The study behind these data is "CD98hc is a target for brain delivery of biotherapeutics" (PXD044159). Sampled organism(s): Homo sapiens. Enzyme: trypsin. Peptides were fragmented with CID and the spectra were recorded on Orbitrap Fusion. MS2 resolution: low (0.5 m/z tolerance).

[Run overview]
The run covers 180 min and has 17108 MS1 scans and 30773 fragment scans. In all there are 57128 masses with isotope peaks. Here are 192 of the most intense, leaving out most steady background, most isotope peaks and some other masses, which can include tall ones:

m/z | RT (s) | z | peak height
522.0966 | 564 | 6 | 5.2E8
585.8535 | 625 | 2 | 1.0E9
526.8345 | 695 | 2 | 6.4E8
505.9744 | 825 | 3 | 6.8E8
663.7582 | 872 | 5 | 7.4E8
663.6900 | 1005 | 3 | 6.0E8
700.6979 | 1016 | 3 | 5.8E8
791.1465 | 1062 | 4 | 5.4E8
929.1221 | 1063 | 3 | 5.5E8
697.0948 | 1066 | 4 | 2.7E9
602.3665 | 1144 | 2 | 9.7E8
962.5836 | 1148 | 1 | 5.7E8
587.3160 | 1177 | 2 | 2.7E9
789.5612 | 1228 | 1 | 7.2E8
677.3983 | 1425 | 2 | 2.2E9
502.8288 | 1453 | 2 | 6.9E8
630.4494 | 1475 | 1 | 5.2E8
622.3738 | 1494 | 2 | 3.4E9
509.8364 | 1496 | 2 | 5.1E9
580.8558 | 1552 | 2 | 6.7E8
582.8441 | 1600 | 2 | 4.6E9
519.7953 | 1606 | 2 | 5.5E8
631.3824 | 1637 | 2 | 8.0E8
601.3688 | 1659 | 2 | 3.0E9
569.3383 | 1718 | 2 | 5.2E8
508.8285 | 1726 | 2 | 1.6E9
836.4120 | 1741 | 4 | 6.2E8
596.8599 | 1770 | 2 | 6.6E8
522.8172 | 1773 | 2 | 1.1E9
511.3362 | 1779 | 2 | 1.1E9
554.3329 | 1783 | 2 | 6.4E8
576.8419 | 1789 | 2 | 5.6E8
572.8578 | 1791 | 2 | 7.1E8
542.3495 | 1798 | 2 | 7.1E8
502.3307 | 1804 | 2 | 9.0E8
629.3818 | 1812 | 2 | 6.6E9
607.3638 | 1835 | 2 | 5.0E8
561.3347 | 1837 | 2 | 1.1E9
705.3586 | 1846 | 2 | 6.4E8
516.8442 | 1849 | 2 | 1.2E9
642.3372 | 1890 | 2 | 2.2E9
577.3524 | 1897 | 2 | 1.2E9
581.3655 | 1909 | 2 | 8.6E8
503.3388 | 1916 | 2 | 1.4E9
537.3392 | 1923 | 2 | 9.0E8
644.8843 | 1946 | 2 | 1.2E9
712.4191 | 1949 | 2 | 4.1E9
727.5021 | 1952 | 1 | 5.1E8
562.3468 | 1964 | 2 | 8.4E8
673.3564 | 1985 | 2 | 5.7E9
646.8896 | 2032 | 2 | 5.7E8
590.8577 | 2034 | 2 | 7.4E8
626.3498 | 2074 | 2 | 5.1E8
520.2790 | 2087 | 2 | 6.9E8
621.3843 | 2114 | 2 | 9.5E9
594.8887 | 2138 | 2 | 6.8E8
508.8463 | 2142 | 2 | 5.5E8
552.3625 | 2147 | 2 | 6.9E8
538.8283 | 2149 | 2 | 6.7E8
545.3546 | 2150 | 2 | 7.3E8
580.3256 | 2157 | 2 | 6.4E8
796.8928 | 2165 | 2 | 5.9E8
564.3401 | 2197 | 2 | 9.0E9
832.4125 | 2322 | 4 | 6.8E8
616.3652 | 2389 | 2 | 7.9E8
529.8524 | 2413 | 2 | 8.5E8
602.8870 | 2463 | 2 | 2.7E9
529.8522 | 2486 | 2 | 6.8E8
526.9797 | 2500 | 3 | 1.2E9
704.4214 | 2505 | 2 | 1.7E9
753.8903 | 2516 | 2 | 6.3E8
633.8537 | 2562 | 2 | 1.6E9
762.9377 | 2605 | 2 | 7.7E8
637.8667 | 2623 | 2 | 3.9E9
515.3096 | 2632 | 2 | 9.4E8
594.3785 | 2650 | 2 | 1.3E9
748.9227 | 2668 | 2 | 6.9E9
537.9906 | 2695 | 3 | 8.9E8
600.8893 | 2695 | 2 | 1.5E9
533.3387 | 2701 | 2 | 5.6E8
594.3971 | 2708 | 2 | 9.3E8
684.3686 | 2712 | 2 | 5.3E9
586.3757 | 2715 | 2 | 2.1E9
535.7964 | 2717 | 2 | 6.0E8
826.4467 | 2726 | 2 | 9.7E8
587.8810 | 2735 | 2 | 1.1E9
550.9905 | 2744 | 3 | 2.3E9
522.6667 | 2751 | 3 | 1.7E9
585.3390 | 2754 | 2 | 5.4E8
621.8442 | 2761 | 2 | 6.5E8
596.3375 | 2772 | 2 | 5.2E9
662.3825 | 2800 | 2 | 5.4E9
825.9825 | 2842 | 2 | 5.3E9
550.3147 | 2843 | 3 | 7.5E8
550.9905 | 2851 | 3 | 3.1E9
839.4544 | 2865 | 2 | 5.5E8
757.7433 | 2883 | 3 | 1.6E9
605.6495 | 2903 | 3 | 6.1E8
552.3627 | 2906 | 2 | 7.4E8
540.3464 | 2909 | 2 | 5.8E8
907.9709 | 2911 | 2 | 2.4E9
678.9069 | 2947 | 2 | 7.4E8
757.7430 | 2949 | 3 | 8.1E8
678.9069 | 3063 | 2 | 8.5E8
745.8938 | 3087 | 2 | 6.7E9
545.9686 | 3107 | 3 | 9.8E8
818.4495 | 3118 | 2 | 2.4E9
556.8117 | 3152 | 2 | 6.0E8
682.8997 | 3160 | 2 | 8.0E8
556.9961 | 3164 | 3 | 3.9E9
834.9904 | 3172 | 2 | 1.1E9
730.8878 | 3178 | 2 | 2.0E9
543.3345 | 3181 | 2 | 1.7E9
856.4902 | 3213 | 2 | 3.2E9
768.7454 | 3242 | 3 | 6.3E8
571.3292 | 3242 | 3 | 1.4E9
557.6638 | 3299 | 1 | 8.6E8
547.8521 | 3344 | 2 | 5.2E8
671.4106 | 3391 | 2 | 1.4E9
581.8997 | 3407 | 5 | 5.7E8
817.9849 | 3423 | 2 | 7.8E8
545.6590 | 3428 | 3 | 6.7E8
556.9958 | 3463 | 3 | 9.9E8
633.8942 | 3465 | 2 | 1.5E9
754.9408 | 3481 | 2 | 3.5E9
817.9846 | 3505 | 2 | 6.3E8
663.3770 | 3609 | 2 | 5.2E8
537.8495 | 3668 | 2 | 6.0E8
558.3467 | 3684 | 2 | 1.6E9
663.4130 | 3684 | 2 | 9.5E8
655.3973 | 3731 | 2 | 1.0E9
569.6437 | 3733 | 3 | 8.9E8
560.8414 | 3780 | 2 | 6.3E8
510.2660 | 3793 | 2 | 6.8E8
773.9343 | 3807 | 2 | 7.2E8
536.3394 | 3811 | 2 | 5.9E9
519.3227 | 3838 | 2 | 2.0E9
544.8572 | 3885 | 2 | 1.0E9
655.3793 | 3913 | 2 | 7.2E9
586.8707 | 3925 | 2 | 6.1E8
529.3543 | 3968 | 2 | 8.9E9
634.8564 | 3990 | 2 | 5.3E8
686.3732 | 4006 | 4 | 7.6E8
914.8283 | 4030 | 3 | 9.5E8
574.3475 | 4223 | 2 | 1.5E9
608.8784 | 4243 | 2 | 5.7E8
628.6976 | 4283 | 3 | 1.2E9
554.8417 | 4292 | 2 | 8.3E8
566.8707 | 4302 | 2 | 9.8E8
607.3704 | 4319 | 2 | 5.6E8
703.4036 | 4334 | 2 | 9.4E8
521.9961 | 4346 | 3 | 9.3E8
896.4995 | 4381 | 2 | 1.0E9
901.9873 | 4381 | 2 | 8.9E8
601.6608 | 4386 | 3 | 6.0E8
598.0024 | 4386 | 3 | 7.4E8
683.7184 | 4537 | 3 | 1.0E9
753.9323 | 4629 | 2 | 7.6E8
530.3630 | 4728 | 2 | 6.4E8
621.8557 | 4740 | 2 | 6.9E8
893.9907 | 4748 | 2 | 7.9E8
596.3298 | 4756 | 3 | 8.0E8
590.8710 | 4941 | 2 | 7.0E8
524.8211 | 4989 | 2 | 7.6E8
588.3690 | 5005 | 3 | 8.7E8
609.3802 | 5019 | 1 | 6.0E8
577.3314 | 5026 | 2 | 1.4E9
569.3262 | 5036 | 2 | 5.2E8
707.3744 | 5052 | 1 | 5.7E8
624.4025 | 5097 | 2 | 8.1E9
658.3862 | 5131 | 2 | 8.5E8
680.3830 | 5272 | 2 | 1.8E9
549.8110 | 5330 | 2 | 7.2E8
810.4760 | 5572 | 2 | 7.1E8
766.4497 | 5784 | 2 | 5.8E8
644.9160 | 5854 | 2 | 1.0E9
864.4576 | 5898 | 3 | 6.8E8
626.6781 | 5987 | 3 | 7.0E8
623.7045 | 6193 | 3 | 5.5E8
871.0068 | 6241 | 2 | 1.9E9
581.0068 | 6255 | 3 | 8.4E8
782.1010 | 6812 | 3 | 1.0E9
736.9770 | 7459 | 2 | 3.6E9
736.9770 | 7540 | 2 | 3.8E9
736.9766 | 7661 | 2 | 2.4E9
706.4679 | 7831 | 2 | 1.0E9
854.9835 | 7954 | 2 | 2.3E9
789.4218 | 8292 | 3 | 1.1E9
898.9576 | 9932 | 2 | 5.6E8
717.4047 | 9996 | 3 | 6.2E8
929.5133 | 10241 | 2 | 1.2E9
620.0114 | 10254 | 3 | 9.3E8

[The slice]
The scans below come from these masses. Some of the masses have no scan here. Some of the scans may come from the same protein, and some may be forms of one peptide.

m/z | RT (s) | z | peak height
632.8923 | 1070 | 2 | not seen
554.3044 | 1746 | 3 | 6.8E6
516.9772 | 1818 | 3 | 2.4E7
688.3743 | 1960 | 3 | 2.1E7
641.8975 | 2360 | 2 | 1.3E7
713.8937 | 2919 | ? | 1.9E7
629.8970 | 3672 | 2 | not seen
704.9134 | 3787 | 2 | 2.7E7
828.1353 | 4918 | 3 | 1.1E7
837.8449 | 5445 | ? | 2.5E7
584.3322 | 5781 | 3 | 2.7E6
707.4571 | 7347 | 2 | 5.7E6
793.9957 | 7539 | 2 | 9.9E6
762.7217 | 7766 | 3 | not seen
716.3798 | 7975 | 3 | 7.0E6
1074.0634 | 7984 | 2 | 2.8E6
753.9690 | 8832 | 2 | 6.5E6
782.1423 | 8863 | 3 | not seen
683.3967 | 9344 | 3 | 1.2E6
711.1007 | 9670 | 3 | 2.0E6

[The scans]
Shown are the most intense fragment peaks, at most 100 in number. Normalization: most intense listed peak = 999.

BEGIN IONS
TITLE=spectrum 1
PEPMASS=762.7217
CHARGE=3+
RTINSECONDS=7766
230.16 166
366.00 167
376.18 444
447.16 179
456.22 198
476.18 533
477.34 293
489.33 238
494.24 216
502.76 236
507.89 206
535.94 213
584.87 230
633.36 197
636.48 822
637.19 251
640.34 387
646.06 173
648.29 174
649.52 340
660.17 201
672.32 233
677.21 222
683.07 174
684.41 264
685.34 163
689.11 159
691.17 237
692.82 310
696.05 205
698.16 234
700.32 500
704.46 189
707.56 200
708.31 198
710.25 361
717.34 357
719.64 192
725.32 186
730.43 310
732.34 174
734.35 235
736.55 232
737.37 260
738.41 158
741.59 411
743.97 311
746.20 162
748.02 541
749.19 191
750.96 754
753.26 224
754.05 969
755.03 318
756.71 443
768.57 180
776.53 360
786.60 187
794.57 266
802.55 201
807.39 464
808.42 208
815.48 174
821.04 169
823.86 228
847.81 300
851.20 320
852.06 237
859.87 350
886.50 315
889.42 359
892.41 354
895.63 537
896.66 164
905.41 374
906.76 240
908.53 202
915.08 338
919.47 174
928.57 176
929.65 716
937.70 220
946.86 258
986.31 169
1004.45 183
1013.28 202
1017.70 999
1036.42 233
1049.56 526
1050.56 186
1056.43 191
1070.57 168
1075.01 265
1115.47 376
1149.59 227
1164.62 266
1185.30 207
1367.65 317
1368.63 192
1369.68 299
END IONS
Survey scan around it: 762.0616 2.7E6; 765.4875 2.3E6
Call: HDMLAWVNDSLHLNYTK(+229.16) 99%
Identified fragments:
ion	m/z
b3-H2O	366.00
y1	376.18
y6++	502.76
y3	640.34
y9++	660.17
b12++	710.25
y10++	717.34
b6 or y4	754.05
precursor-H2O+++	756.71
b14++	823.86
y12++	859.87
y13++	895.63
b15++	905.41
y6	1004.45
y15++	1017.70
y16++	1075.01

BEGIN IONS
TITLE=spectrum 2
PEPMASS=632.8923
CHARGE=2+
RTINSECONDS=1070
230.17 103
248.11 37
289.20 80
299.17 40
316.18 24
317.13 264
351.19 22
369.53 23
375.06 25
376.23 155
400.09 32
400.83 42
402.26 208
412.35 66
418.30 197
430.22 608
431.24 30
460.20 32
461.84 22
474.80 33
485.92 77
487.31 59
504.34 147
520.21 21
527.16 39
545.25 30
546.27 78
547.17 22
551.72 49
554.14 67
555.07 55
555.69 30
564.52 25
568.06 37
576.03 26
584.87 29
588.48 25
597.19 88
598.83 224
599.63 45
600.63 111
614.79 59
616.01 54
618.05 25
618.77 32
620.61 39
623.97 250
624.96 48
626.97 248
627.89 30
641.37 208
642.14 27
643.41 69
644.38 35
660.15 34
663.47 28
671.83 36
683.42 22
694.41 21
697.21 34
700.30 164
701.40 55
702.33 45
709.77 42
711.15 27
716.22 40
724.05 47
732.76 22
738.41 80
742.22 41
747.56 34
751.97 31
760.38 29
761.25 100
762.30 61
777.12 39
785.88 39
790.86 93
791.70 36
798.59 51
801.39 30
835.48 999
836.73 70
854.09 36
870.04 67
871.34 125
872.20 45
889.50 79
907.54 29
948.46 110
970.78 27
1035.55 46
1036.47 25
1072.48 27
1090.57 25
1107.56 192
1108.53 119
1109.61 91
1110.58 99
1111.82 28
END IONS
Call: (+229.16)-SLPPHQK(+229.16) 98%
Identified fragments:
ion	m/z
a1	289.20
b1	317.13
y1	376.23
a2	402.26
y5++	418.30
b2	430.22
b2 M+1	431.24
y2	504.34
precursor-H2O++	623.97
y3	641.37
y4	738.41
y5	835.48
b6	889.50
y6	948.46

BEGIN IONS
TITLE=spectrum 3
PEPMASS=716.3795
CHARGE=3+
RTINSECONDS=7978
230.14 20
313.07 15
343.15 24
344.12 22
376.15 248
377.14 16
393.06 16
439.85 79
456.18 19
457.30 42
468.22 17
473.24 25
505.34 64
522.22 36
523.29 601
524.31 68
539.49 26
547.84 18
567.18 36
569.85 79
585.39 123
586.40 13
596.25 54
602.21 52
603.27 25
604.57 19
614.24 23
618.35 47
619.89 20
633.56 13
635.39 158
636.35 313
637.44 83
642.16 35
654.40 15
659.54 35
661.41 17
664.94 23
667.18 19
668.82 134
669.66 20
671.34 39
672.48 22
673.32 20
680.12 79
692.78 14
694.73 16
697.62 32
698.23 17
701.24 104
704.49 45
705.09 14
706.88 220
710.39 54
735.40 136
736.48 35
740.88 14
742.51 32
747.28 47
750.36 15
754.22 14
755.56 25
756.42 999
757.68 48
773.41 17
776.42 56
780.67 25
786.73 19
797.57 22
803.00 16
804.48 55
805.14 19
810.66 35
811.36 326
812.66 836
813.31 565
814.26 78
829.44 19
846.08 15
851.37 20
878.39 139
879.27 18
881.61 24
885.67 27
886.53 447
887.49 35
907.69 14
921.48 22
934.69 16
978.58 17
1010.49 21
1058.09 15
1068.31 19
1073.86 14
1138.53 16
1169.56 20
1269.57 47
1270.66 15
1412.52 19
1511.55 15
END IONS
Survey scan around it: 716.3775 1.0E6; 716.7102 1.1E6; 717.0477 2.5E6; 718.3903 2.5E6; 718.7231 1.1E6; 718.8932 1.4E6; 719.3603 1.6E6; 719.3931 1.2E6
Call: (+229.16)-YSSPFPC(+57.02)TGGEVIFK(+229.16) 99%
Identified fragments:
ion	m/z
y1	376.15
y1 M+1	377.14
y2-H2O	505.34
y2	523.29
y2 M+1	524.31
b3	567.18
b8++	585.39
y3-H2O	618.35
y3	636.35
y3 M+1	637.44
b10++	642.16
y10++	668.82
b11++	706.88
y4	735.40
y4 M+1	736.48
y11++	742.51
b12-H2O++	747.28
b12++	756.42
b5	811.36
b13++	812.66
y14++	878.39
b14++	886.53
y6	921.48

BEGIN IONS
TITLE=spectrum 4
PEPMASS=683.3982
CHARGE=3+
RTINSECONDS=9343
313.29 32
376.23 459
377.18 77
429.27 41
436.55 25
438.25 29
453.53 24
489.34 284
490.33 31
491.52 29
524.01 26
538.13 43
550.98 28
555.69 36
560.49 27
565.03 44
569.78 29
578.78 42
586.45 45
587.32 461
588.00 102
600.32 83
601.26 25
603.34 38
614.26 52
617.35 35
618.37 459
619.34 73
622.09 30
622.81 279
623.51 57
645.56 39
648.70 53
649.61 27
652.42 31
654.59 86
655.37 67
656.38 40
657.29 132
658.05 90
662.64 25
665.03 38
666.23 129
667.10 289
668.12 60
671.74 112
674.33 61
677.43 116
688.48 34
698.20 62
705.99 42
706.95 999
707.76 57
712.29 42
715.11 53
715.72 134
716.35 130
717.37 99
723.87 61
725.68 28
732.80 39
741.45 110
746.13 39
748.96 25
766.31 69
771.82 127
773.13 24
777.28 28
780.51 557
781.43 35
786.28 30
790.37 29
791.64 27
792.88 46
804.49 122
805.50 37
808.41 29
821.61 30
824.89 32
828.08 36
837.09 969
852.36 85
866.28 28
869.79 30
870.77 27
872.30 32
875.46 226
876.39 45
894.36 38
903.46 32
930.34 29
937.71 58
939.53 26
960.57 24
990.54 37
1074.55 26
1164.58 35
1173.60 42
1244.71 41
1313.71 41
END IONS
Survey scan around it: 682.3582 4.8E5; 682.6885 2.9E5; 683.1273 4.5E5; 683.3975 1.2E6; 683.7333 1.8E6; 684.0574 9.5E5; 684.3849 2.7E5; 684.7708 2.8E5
Call: (+229.16)-GAVFEGLGNVASVELK(+229.16) 99%
Identified fragments:
ion	m/z
y1	376.23
y1 M+1	377.18
a3	429.27
y2	489.34
y2 M+1	490.33
b10++	587.32
y3-H2O	600.32
y3-H2O M+1	601.26
y3	618.37
y3 M+1	619.34
b11++	622.81
b12-H2O++	657.29
b12++	666.23
precursor-H2O+++	677.43
b13-H2O++	706.95
b13++	715.72
b14++	780.51
b6	790.37
y5	804.49
y5 M+1	805.50
b15++	837.09
y6	875.46
y6 M+1	876.39
b7	903.46
b8	960.57
b9	1074.55
b10	1173.60
b11	1244.71
b12-H2O	1313.71

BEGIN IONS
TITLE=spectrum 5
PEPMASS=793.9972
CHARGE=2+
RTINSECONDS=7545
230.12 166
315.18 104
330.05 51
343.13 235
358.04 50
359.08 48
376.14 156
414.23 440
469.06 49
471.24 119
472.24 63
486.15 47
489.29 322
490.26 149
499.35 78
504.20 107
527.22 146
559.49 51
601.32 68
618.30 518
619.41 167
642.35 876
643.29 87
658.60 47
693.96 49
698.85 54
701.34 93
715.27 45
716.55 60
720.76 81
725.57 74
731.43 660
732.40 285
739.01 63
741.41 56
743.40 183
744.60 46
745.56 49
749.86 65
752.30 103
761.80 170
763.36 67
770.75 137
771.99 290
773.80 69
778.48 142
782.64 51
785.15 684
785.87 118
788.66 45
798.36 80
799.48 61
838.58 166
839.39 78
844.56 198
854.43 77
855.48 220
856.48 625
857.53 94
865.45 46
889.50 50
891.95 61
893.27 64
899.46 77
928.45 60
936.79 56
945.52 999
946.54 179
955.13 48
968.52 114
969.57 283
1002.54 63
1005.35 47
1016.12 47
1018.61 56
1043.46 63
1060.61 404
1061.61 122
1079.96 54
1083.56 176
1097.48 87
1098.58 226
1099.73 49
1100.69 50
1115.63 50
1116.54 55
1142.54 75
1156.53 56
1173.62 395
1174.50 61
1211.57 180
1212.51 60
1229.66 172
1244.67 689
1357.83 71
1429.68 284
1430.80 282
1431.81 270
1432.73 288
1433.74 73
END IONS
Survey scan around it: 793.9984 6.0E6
Call: (+229.16)-IAIDTIINQK(+229.16) 99%
Identified fragments:
ion	m/z
a1	315.18
b1	343.13
y1	376.14
b2	414.23
a3	499.35
y2	504.20
b3	527.22
y3-NH3	601.32
y3	618.30
y3 M+1	619.41
b4	642.35
b4 M+1	643.29
y4	731.43
y4 M+1	732.40
b5	743.40
b5 M+1	744.60
precursor-H2O++	785.15
y5	844.56
b6	856.48
b6 M+1	857.53
y6-NH3	928.45
y6	945.52
y6 M+1	946.54
b7	969.57
y7-NH3	1043.46
y7	1060.61
y7 M+1	1061.61
b8	1083.56
y8-NH3	1156.53
y8	1173.62
y8 M+1	1174.50
b9	1211.57
b9 M+1	1212.51
y9	1244.67

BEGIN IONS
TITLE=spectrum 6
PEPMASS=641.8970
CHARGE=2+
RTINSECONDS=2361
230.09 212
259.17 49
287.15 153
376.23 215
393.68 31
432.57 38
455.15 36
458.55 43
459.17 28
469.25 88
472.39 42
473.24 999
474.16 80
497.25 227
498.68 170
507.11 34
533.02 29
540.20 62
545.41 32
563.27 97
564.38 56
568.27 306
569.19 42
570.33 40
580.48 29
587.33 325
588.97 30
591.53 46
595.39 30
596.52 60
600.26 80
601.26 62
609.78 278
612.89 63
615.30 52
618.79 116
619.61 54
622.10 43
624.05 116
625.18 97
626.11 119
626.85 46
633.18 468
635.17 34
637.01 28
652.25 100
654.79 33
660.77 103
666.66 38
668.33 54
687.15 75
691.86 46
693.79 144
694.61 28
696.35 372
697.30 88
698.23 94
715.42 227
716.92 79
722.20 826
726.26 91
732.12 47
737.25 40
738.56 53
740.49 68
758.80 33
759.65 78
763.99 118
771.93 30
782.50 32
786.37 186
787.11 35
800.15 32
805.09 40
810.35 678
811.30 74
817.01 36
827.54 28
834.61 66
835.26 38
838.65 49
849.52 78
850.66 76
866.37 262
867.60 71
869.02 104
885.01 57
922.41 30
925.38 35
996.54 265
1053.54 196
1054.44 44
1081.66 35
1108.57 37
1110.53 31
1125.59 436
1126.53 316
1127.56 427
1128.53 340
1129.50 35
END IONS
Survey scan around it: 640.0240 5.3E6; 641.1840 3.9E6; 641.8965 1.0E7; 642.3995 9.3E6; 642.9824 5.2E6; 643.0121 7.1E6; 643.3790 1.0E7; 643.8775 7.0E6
Call: (+229.16)-GPLAQNPK(+229.16) 99%
Identified fragments:
ion	m/z
a1	259.17
b1	287.15
y1	376.23
a3	469.25
y2	473.24
y2 M+1	474.16
b3	497.25
y7++	498.68
b4	568.27
b4 M+1	569.19
y3	587.33
precursor-H2O++	633.18
a5	668.33
b5	696.35
b5 M+1	697.30
y4	715.42
y5	786.37
b6	810.35
b6 M+1	811.30
y7	996.54

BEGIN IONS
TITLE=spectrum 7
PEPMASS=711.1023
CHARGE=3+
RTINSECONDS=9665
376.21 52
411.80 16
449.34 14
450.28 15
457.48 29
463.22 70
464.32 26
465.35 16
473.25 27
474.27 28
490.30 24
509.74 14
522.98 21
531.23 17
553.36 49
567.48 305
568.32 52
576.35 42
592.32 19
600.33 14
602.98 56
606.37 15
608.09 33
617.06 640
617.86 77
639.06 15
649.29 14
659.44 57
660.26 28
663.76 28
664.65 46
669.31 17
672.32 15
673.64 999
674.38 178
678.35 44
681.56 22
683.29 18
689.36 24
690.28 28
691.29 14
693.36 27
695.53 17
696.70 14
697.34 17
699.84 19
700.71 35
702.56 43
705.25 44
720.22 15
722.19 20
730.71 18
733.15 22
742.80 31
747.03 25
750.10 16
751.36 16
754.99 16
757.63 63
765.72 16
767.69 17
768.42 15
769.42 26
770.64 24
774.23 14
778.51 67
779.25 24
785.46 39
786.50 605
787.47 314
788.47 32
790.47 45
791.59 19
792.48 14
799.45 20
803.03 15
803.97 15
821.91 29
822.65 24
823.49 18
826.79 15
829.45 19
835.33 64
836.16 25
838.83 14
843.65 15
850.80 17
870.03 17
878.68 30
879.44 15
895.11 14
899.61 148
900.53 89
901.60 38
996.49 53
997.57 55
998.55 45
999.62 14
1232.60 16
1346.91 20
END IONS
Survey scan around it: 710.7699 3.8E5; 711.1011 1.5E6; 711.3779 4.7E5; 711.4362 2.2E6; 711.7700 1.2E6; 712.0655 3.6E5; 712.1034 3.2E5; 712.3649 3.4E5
Call: (+229.16)-LGPAAEIDHVIPLISK(+229.16) 99%
Identified fragments:
ion	m/z
y1	376.21
y2	463.22
y2 M+1	464.32
b9++	567.48
y3	576.35
b10++	617.06
b11++	673.64
y10-NH3++	674.38
y4	689.36
y11++	747.03
b13++	778.51
y5	786.50
y5 M+1	787.47
y6	899.61
y6 M+1	900.53
b8	996.49

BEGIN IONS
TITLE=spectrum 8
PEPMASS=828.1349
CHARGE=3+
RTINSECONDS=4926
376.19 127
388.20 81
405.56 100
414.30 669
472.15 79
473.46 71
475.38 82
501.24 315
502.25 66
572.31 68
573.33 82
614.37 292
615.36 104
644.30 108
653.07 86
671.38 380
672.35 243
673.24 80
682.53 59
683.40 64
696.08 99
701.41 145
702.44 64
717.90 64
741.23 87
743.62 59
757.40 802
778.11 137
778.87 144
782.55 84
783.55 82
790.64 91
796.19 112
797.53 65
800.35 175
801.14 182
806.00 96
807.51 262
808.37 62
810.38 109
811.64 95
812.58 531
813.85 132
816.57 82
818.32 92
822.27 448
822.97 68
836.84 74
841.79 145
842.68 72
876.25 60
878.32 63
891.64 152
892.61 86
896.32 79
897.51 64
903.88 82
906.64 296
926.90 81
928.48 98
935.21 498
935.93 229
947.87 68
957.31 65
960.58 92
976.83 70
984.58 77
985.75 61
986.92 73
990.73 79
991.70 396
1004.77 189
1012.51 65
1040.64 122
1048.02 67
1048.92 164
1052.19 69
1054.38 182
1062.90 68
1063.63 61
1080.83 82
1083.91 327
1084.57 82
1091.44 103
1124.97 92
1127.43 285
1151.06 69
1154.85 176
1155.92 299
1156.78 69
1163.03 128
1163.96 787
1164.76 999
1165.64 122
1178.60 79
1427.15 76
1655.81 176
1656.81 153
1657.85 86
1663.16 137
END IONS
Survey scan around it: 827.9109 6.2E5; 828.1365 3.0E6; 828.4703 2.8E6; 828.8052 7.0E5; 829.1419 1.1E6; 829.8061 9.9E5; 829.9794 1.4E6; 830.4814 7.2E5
Call: (+229.16)-SALLSVQYSSTSSDRPVVK(+229.16) 99%
Identified fragments:
ion	m/z
y1	376.19
b2	388.20
y5++	414.30
y2	475.38
b3	501.24
b3 M+1	502.25
b4	614.37
b4 M+1	615.36
y10++	653.07
y4	671.38
b5-H2O	683.40
b5	701.41
b5 M+1	702.44
y12++	778.11
b6	800.35
precursor-H2O+++	822.27
y13++	841.79
y14++	891.64
b15++	906.64
b7	928.48
y15++	935.21
y16++	991.70
b17++	1004.77
y7-NH3	1012.51
y17++	1048.02
a8	1063.63
y18++	1083.91
b8	1091.44
b9	1178.60
b14	1655.81
b14 M+1	1656.81

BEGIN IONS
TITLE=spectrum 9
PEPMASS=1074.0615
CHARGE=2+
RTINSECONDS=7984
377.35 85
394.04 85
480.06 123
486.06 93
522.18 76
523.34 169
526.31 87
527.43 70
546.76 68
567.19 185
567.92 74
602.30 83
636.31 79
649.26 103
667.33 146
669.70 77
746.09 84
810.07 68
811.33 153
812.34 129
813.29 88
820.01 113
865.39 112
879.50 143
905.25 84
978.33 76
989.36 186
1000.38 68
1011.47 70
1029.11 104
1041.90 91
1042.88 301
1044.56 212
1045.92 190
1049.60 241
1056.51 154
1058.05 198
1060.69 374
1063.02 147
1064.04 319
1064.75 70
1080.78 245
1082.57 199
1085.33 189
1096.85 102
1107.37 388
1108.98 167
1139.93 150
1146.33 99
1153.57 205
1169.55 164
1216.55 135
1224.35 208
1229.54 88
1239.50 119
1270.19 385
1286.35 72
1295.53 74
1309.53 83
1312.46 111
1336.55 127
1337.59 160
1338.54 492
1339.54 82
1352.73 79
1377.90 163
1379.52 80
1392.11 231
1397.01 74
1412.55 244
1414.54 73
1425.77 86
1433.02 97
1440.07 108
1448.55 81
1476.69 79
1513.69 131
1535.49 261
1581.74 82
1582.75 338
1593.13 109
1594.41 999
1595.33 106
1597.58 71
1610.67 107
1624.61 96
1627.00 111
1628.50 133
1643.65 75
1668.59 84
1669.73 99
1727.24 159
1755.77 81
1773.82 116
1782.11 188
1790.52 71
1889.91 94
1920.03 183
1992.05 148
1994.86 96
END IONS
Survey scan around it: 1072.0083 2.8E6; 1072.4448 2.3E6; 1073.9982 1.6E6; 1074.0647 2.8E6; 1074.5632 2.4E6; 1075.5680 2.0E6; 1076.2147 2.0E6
Same neutral mass as scan 3, in a different charge state and at about the same time. Recurring here: scan 3's b3, b5 and y2.
Call: (+229.16)-YSSPFPC(+57.02)TGGEVIFK(+229.16) 90%
Identified fragments:
ion	m/z
b2	480.06
y2	523.34
b3	567.19
b5	811.33
y7	978.33
b8	1169.55
y9	1239.50
y10	1336.55
b11	1412.55
b13	1624.61

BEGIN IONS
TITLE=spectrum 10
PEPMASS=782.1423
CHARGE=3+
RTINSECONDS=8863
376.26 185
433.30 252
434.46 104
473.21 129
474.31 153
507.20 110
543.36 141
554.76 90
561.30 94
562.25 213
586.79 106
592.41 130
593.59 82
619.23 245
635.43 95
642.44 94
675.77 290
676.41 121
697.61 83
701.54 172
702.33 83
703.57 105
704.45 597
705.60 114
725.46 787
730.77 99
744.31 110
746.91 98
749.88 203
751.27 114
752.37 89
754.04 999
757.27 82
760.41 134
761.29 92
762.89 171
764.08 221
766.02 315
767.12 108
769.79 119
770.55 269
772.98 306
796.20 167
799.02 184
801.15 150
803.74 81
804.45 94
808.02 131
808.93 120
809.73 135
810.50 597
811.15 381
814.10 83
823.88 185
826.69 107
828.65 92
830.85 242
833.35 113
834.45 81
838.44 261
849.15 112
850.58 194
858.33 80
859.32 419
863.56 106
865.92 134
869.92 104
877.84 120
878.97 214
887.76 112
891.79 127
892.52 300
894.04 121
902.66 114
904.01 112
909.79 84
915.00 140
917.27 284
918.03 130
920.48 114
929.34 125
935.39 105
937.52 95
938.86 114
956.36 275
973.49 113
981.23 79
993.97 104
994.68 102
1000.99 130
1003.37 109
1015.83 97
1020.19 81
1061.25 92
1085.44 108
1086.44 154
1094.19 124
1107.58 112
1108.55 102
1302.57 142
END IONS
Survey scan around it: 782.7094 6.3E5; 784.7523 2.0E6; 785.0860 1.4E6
Call: (+229.16)-DK(+229.16)PPLVELGVLYEGK(+229.16) 99%
Identified fragments:
ion	m/z
y1	376.26
y2	433.30
y3	562.25
b9++	704.45
y4	725.46
b10++	754.04
b11++	810.50
y5	838.44
b12++	892.52
y6-NH3	920.48
y6	937.52
y8	1107.58

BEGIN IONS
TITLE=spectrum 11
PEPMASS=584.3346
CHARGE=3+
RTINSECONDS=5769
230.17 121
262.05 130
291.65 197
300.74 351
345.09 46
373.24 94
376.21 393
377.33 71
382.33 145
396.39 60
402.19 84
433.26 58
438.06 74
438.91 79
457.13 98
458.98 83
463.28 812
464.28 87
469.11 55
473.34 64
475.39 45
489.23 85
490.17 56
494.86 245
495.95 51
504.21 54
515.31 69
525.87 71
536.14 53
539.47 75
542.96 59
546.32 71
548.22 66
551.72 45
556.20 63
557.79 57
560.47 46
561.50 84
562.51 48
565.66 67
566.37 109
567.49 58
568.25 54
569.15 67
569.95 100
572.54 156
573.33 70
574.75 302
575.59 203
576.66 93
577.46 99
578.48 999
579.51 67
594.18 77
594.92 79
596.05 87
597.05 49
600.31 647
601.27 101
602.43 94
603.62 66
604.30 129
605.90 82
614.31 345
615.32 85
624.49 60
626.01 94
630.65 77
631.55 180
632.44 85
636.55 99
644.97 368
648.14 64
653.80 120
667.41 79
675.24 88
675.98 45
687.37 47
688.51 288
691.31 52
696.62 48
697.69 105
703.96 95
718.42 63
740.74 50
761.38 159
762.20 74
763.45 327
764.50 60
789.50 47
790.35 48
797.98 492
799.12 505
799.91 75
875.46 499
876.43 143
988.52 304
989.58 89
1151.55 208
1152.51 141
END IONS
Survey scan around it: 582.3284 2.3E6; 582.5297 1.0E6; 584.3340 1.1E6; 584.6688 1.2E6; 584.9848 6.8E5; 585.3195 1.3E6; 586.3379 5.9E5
Call: (+229.16)-GDIVFNIYHSK(+229.16) 99%
Identified fragments:
ion	m/z
y3++	300.74
y1	376.21
y1 M+1	377.33
y4++	382.33
b2	402.19
y5++	438.91
y2	463.28
y2 M+1	464.28
y10+++	489.23
b7++	494.86
b3	515.31
precursor-H2O+++	578.48
y3	600.31
y3 M+1	601.27
b4	614.31
b4 M+1	615.32
b9++	644.97
y9++	675.24
b10++	688.51
b5	761.38
b5 M+1	762.20
y4	763.45
y4 M+1	764.50
b6	875.46
b7	988.52
b7 M+1	989.58
b8	1151.55
b8 M+1	1152.51

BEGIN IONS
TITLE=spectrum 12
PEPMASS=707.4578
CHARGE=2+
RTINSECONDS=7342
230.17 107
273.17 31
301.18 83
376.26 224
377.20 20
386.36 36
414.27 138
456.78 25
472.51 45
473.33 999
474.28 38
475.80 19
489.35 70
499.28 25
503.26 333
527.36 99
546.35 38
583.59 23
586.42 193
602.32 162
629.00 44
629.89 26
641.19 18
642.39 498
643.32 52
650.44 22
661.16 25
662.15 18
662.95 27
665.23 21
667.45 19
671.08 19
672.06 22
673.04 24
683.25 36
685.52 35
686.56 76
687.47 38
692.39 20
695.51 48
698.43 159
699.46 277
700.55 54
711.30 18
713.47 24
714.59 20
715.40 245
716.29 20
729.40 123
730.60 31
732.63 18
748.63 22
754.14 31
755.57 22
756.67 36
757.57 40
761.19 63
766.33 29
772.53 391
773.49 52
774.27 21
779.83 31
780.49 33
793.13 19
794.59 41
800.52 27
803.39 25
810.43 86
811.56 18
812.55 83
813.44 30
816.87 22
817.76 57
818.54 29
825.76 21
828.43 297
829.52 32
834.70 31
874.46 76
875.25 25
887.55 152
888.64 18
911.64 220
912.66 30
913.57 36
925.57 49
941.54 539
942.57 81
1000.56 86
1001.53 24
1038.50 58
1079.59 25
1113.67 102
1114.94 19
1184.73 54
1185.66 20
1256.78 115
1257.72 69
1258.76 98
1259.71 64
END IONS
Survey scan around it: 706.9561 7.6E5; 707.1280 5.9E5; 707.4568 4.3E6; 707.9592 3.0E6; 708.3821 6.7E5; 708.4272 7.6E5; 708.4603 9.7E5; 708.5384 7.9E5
Call: (+229.16)-ALIDSVIPK(+229.16) 90% or (+229.16)-ASDVLPILK(+229.16) 5%
More than one peptide fits the precursor and some of the fragments.
Identified fragments (top candidate):
ion	m/z
a1	273.17
b1	301.18
y1	376.26
y1 M+1	377.20
a2	386.36
b2	414.27
y2	473.33
y2 M+1	474.28
a3	499.28
b3	527.36
y3	586.42
b4	642.39
b4 M+1	643.32
y4	685.52
precursor-H2O++	698.43
b5	729.40
y5	772.53
y5 M+1	773.49
a6	800.52
b6-H2O	810.43
b6-H2O M+1	811.56
b6	828.43
b6 M+1	829.52
y6	887.55
y6 M+1	888.64
a7	913.57
b7	941.54
b7 M+1	942.57
y7	1000.56
y7 M+1	1001.53
y8	1113.67

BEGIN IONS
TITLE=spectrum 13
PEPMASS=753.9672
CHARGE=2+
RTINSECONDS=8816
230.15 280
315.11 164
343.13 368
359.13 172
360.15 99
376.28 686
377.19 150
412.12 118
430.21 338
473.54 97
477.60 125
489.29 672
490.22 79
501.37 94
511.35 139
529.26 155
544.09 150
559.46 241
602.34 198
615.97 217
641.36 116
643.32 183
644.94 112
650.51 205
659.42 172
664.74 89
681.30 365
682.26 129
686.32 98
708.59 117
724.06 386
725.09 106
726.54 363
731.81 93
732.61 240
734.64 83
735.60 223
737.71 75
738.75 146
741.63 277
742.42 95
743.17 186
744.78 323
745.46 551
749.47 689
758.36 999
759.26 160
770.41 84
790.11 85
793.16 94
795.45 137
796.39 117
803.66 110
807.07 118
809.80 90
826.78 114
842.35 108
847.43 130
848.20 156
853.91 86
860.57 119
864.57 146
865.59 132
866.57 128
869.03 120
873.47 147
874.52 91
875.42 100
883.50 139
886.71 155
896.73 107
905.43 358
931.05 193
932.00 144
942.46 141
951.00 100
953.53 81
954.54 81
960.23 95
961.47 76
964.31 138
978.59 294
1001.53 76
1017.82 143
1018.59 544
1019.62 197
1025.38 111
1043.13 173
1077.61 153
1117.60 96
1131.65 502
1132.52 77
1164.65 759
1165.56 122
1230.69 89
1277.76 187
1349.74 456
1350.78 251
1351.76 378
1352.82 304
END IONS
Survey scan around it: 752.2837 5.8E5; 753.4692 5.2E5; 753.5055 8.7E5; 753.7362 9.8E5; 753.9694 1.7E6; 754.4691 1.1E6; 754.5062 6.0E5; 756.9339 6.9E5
Call: (+229.16)-ISVNDFIIK(+229.16) 99%
Identified fragments:
ion	m/z
b1	343.13
y1	376.28
y1 M+1	377.19
b2	430.21
y2	489.29
y2 M+1	490.22
a3	501.37
b3-H2O	511.35
b3	529.26
y3	602.34
b4	643.32
precursor-H2O++	744.78
y4	749.47
b5	758.36
b5 M+1	759.26
y5-NH3	847.43
y5	864.57
b6	905.43
y6	978.59
b7-NH3	1001.53
b7	1018.59
b7 M+1	1019.62
y7	1077.61
b8	1131.65
b8 M+1	1132.52
y8	1164.65
y8 M+1	1165.56

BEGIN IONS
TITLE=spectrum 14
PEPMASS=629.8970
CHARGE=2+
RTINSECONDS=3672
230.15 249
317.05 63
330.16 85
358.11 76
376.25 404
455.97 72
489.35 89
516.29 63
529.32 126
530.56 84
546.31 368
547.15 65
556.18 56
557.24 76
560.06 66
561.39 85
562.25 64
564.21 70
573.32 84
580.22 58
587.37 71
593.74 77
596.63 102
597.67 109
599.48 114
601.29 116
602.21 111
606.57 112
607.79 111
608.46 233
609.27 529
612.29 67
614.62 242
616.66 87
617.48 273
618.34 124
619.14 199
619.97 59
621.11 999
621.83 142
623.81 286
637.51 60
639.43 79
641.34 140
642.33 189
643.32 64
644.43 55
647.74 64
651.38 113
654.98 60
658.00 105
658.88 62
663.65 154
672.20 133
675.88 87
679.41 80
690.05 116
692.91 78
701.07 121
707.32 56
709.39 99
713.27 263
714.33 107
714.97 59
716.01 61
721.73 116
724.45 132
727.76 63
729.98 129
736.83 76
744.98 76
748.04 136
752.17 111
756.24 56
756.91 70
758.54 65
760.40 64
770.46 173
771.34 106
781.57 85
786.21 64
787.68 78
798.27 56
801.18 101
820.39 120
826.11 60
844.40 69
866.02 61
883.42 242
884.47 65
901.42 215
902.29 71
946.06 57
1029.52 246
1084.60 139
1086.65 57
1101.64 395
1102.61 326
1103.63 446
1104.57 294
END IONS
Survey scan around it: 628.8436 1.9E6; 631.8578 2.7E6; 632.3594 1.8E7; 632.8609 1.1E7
Call: (+229.16)-GAGNLAGLK(+229.16) 99%
Identified fragments:
ion	m/z
a2	330.16
y1	376.25
y2	489.35
b4 or y3-NH3	529.32
y3	546.31
y3 M+1	547.15
y4	617.48
y4 M+1	618.34
precursor-H2O++	621.11
b5	642.33
b5 M+1	643.32
b6	713.27
b6 M+1	714.33
b7	770.46
b7 M+1	771.34
y6	844.40
b8	883.42
y7	901.42
y7 M+1	902.29

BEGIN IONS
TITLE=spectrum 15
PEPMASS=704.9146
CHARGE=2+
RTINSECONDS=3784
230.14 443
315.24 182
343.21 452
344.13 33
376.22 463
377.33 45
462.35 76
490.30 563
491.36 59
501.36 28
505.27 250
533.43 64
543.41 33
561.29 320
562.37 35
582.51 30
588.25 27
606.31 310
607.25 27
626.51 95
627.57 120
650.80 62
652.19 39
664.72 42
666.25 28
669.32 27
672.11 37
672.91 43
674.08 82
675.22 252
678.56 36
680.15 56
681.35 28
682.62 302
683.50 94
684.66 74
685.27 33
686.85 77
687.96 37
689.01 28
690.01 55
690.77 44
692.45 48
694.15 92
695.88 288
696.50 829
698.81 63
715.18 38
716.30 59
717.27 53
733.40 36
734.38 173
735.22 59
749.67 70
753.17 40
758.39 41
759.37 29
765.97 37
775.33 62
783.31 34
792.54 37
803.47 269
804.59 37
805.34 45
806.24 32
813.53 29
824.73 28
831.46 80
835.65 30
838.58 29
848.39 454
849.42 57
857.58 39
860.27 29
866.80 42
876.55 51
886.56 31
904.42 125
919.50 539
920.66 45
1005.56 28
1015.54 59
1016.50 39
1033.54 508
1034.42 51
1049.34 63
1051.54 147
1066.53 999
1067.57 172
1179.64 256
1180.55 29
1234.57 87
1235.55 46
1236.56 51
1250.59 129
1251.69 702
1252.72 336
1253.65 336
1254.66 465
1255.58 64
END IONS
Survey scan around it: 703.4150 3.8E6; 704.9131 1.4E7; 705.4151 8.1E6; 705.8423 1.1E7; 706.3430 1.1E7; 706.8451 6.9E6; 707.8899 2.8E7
Call: (+229.16)-LFANQTEK(+229.16) 99%
Identified fragments:
ion	m/z
a1	315.24
b1	343.21
y1	376.22
y1 M+1	377.33
a2	462.35
b2	490.30
b2 M+1	491.36
y2	505.27
b3	561.29
b3 M+1	562.37
y3	606.31
y3 M+1	607.25
b4	675.22
precursor-H2O++	695.88
y4-H2O	716.30
y4	734.38
y4 M+1	735.22
b5	803.47
b5 M+1	804.59
y5-NH3	831.46
y5	848.39
y5 M+1	849.42
b6	904.42
y6	919.50
y6 M+1	920.66
a7	1005.56
b7-H2O	1015.54
b7	1033.54
b7 M+1	1034.42
y7	1066.53
y7 M+1	1067.57

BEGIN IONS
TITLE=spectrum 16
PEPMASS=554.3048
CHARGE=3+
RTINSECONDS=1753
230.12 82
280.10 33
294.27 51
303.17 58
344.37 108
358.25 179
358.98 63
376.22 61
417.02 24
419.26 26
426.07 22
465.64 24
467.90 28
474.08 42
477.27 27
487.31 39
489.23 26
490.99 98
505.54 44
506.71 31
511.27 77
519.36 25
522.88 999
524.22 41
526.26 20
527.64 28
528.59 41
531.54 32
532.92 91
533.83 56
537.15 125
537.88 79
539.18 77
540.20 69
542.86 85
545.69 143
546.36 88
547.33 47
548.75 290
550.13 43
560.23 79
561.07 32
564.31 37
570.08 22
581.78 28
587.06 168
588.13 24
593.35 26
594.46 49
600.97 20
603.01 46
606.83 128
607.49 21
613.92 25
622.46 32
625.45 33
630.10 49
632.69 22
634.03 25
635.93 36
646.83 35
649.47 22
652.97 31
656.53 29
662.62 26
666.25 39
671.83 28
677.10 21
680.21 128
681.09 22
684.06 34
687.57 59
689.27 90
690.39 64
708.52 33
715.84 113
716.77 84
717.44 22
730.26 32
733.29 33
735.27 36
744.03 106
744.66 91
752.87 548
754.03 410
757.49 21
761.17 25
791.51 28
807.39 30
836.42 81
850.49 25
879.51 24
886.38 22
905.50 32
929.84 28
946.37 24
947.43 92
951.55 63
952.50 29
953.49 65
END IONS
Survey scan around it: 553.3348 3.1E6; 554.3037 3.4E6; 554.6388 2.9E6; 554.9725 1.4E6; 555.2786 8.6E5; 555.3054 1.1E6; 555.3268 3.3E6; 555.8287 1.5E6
Call: (+229.16)-K(+229.16)QPC(+57.02)EAWAGR 99%
Identified fragments:
ion	m/z
y3	303.17
b2++	358.25
y4	489.23
y5	560.23
y5 M+1	561.07
b6++	587.06
b7++	680.21
y6	689.27
b8++	715.84
b9++	744.03
y8	946.37

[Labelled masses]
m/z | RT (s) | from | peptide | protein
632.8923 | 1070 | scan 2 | (+229.16)-SLPPHQK(+229.16) | DLAT
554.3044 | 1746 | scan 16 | (+229.16)-K(+229.16)QPC(+57.02)EAWAGR | MX2
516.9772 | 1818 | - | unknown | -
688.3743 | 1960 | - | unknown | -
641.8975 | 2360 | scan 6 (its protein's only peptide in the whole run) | (+229.16)-GPLAQNPK(+229.16) | ADGRA2 (rests on one peptide)
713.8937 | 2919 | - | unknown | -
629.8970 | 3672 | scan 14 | (+229.16)-GAGNLAGLK(+229.16) | SLC3A2
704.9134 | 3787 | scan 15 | (+229.16)-LFANQTEK(+229.16) | CYB5R3 (or a close relative)
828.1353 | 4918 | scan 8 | (+229.16)-SALLSVQYSSTSSDRPVVK(+229.16) | HEPACAM
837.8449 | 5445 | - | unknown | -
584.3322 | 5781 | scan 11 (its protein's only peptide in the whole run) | (+229.16)-GDIVFNIYHSK(+229.16) | SEC14L1 (rests on one peptide)
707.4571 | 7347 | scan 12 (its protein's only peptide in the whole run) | (+229.16)-ALIDSVIPK(+229.16) | CASP1 (or a close relative) (rests on one peptide)
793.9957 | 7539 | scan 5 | (+229.16)-IAIDTIINQK(+229.16) | ATP5F1A
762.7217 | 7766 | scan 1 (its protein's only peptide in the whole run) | HDMLAWVNDSLHLNYTK(+229.16) | MAPRE3 (rests on one peptide)
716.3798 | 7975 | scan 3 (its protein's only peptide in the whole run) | (+229.16)-YSSPFPC(+57.02)TGGEVIFK(+229.16) | NTN4 (rests on one peptide)
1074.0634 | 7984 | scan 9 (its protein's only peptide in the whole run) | (+229.16)-YSSPFPC(+57.02)TGGEVIFK(+229.16) | NTN4 (rests on one peptide)
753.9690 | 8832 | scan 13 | (+229.16)-ISVNDFIIK(+229.16) | DLAT
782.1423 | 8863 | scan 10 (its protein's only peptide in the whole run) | (+229.16)-DK(+229.16)PPLVELGVLYEGK(+229.16) | DENND4B (rests on one peptide)
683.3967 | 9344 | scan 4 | (+229.16)-GAVFEGLGNVASVELK(+229.16) | C17orf75
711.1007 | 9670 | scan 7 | (+229.16)-LGPAAEIDHVIPLISK(+229.16) | KALRN

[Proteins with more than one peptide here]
- Scans 2 and 13: 2 peptides of Dihydrolipoyllysine-residue acetyltransferase component of pyruvate dehydrogenase complex, mitochondrial (DLAT, P10515). These scans cover residues 87-93 and 474-482 of its 647 residues.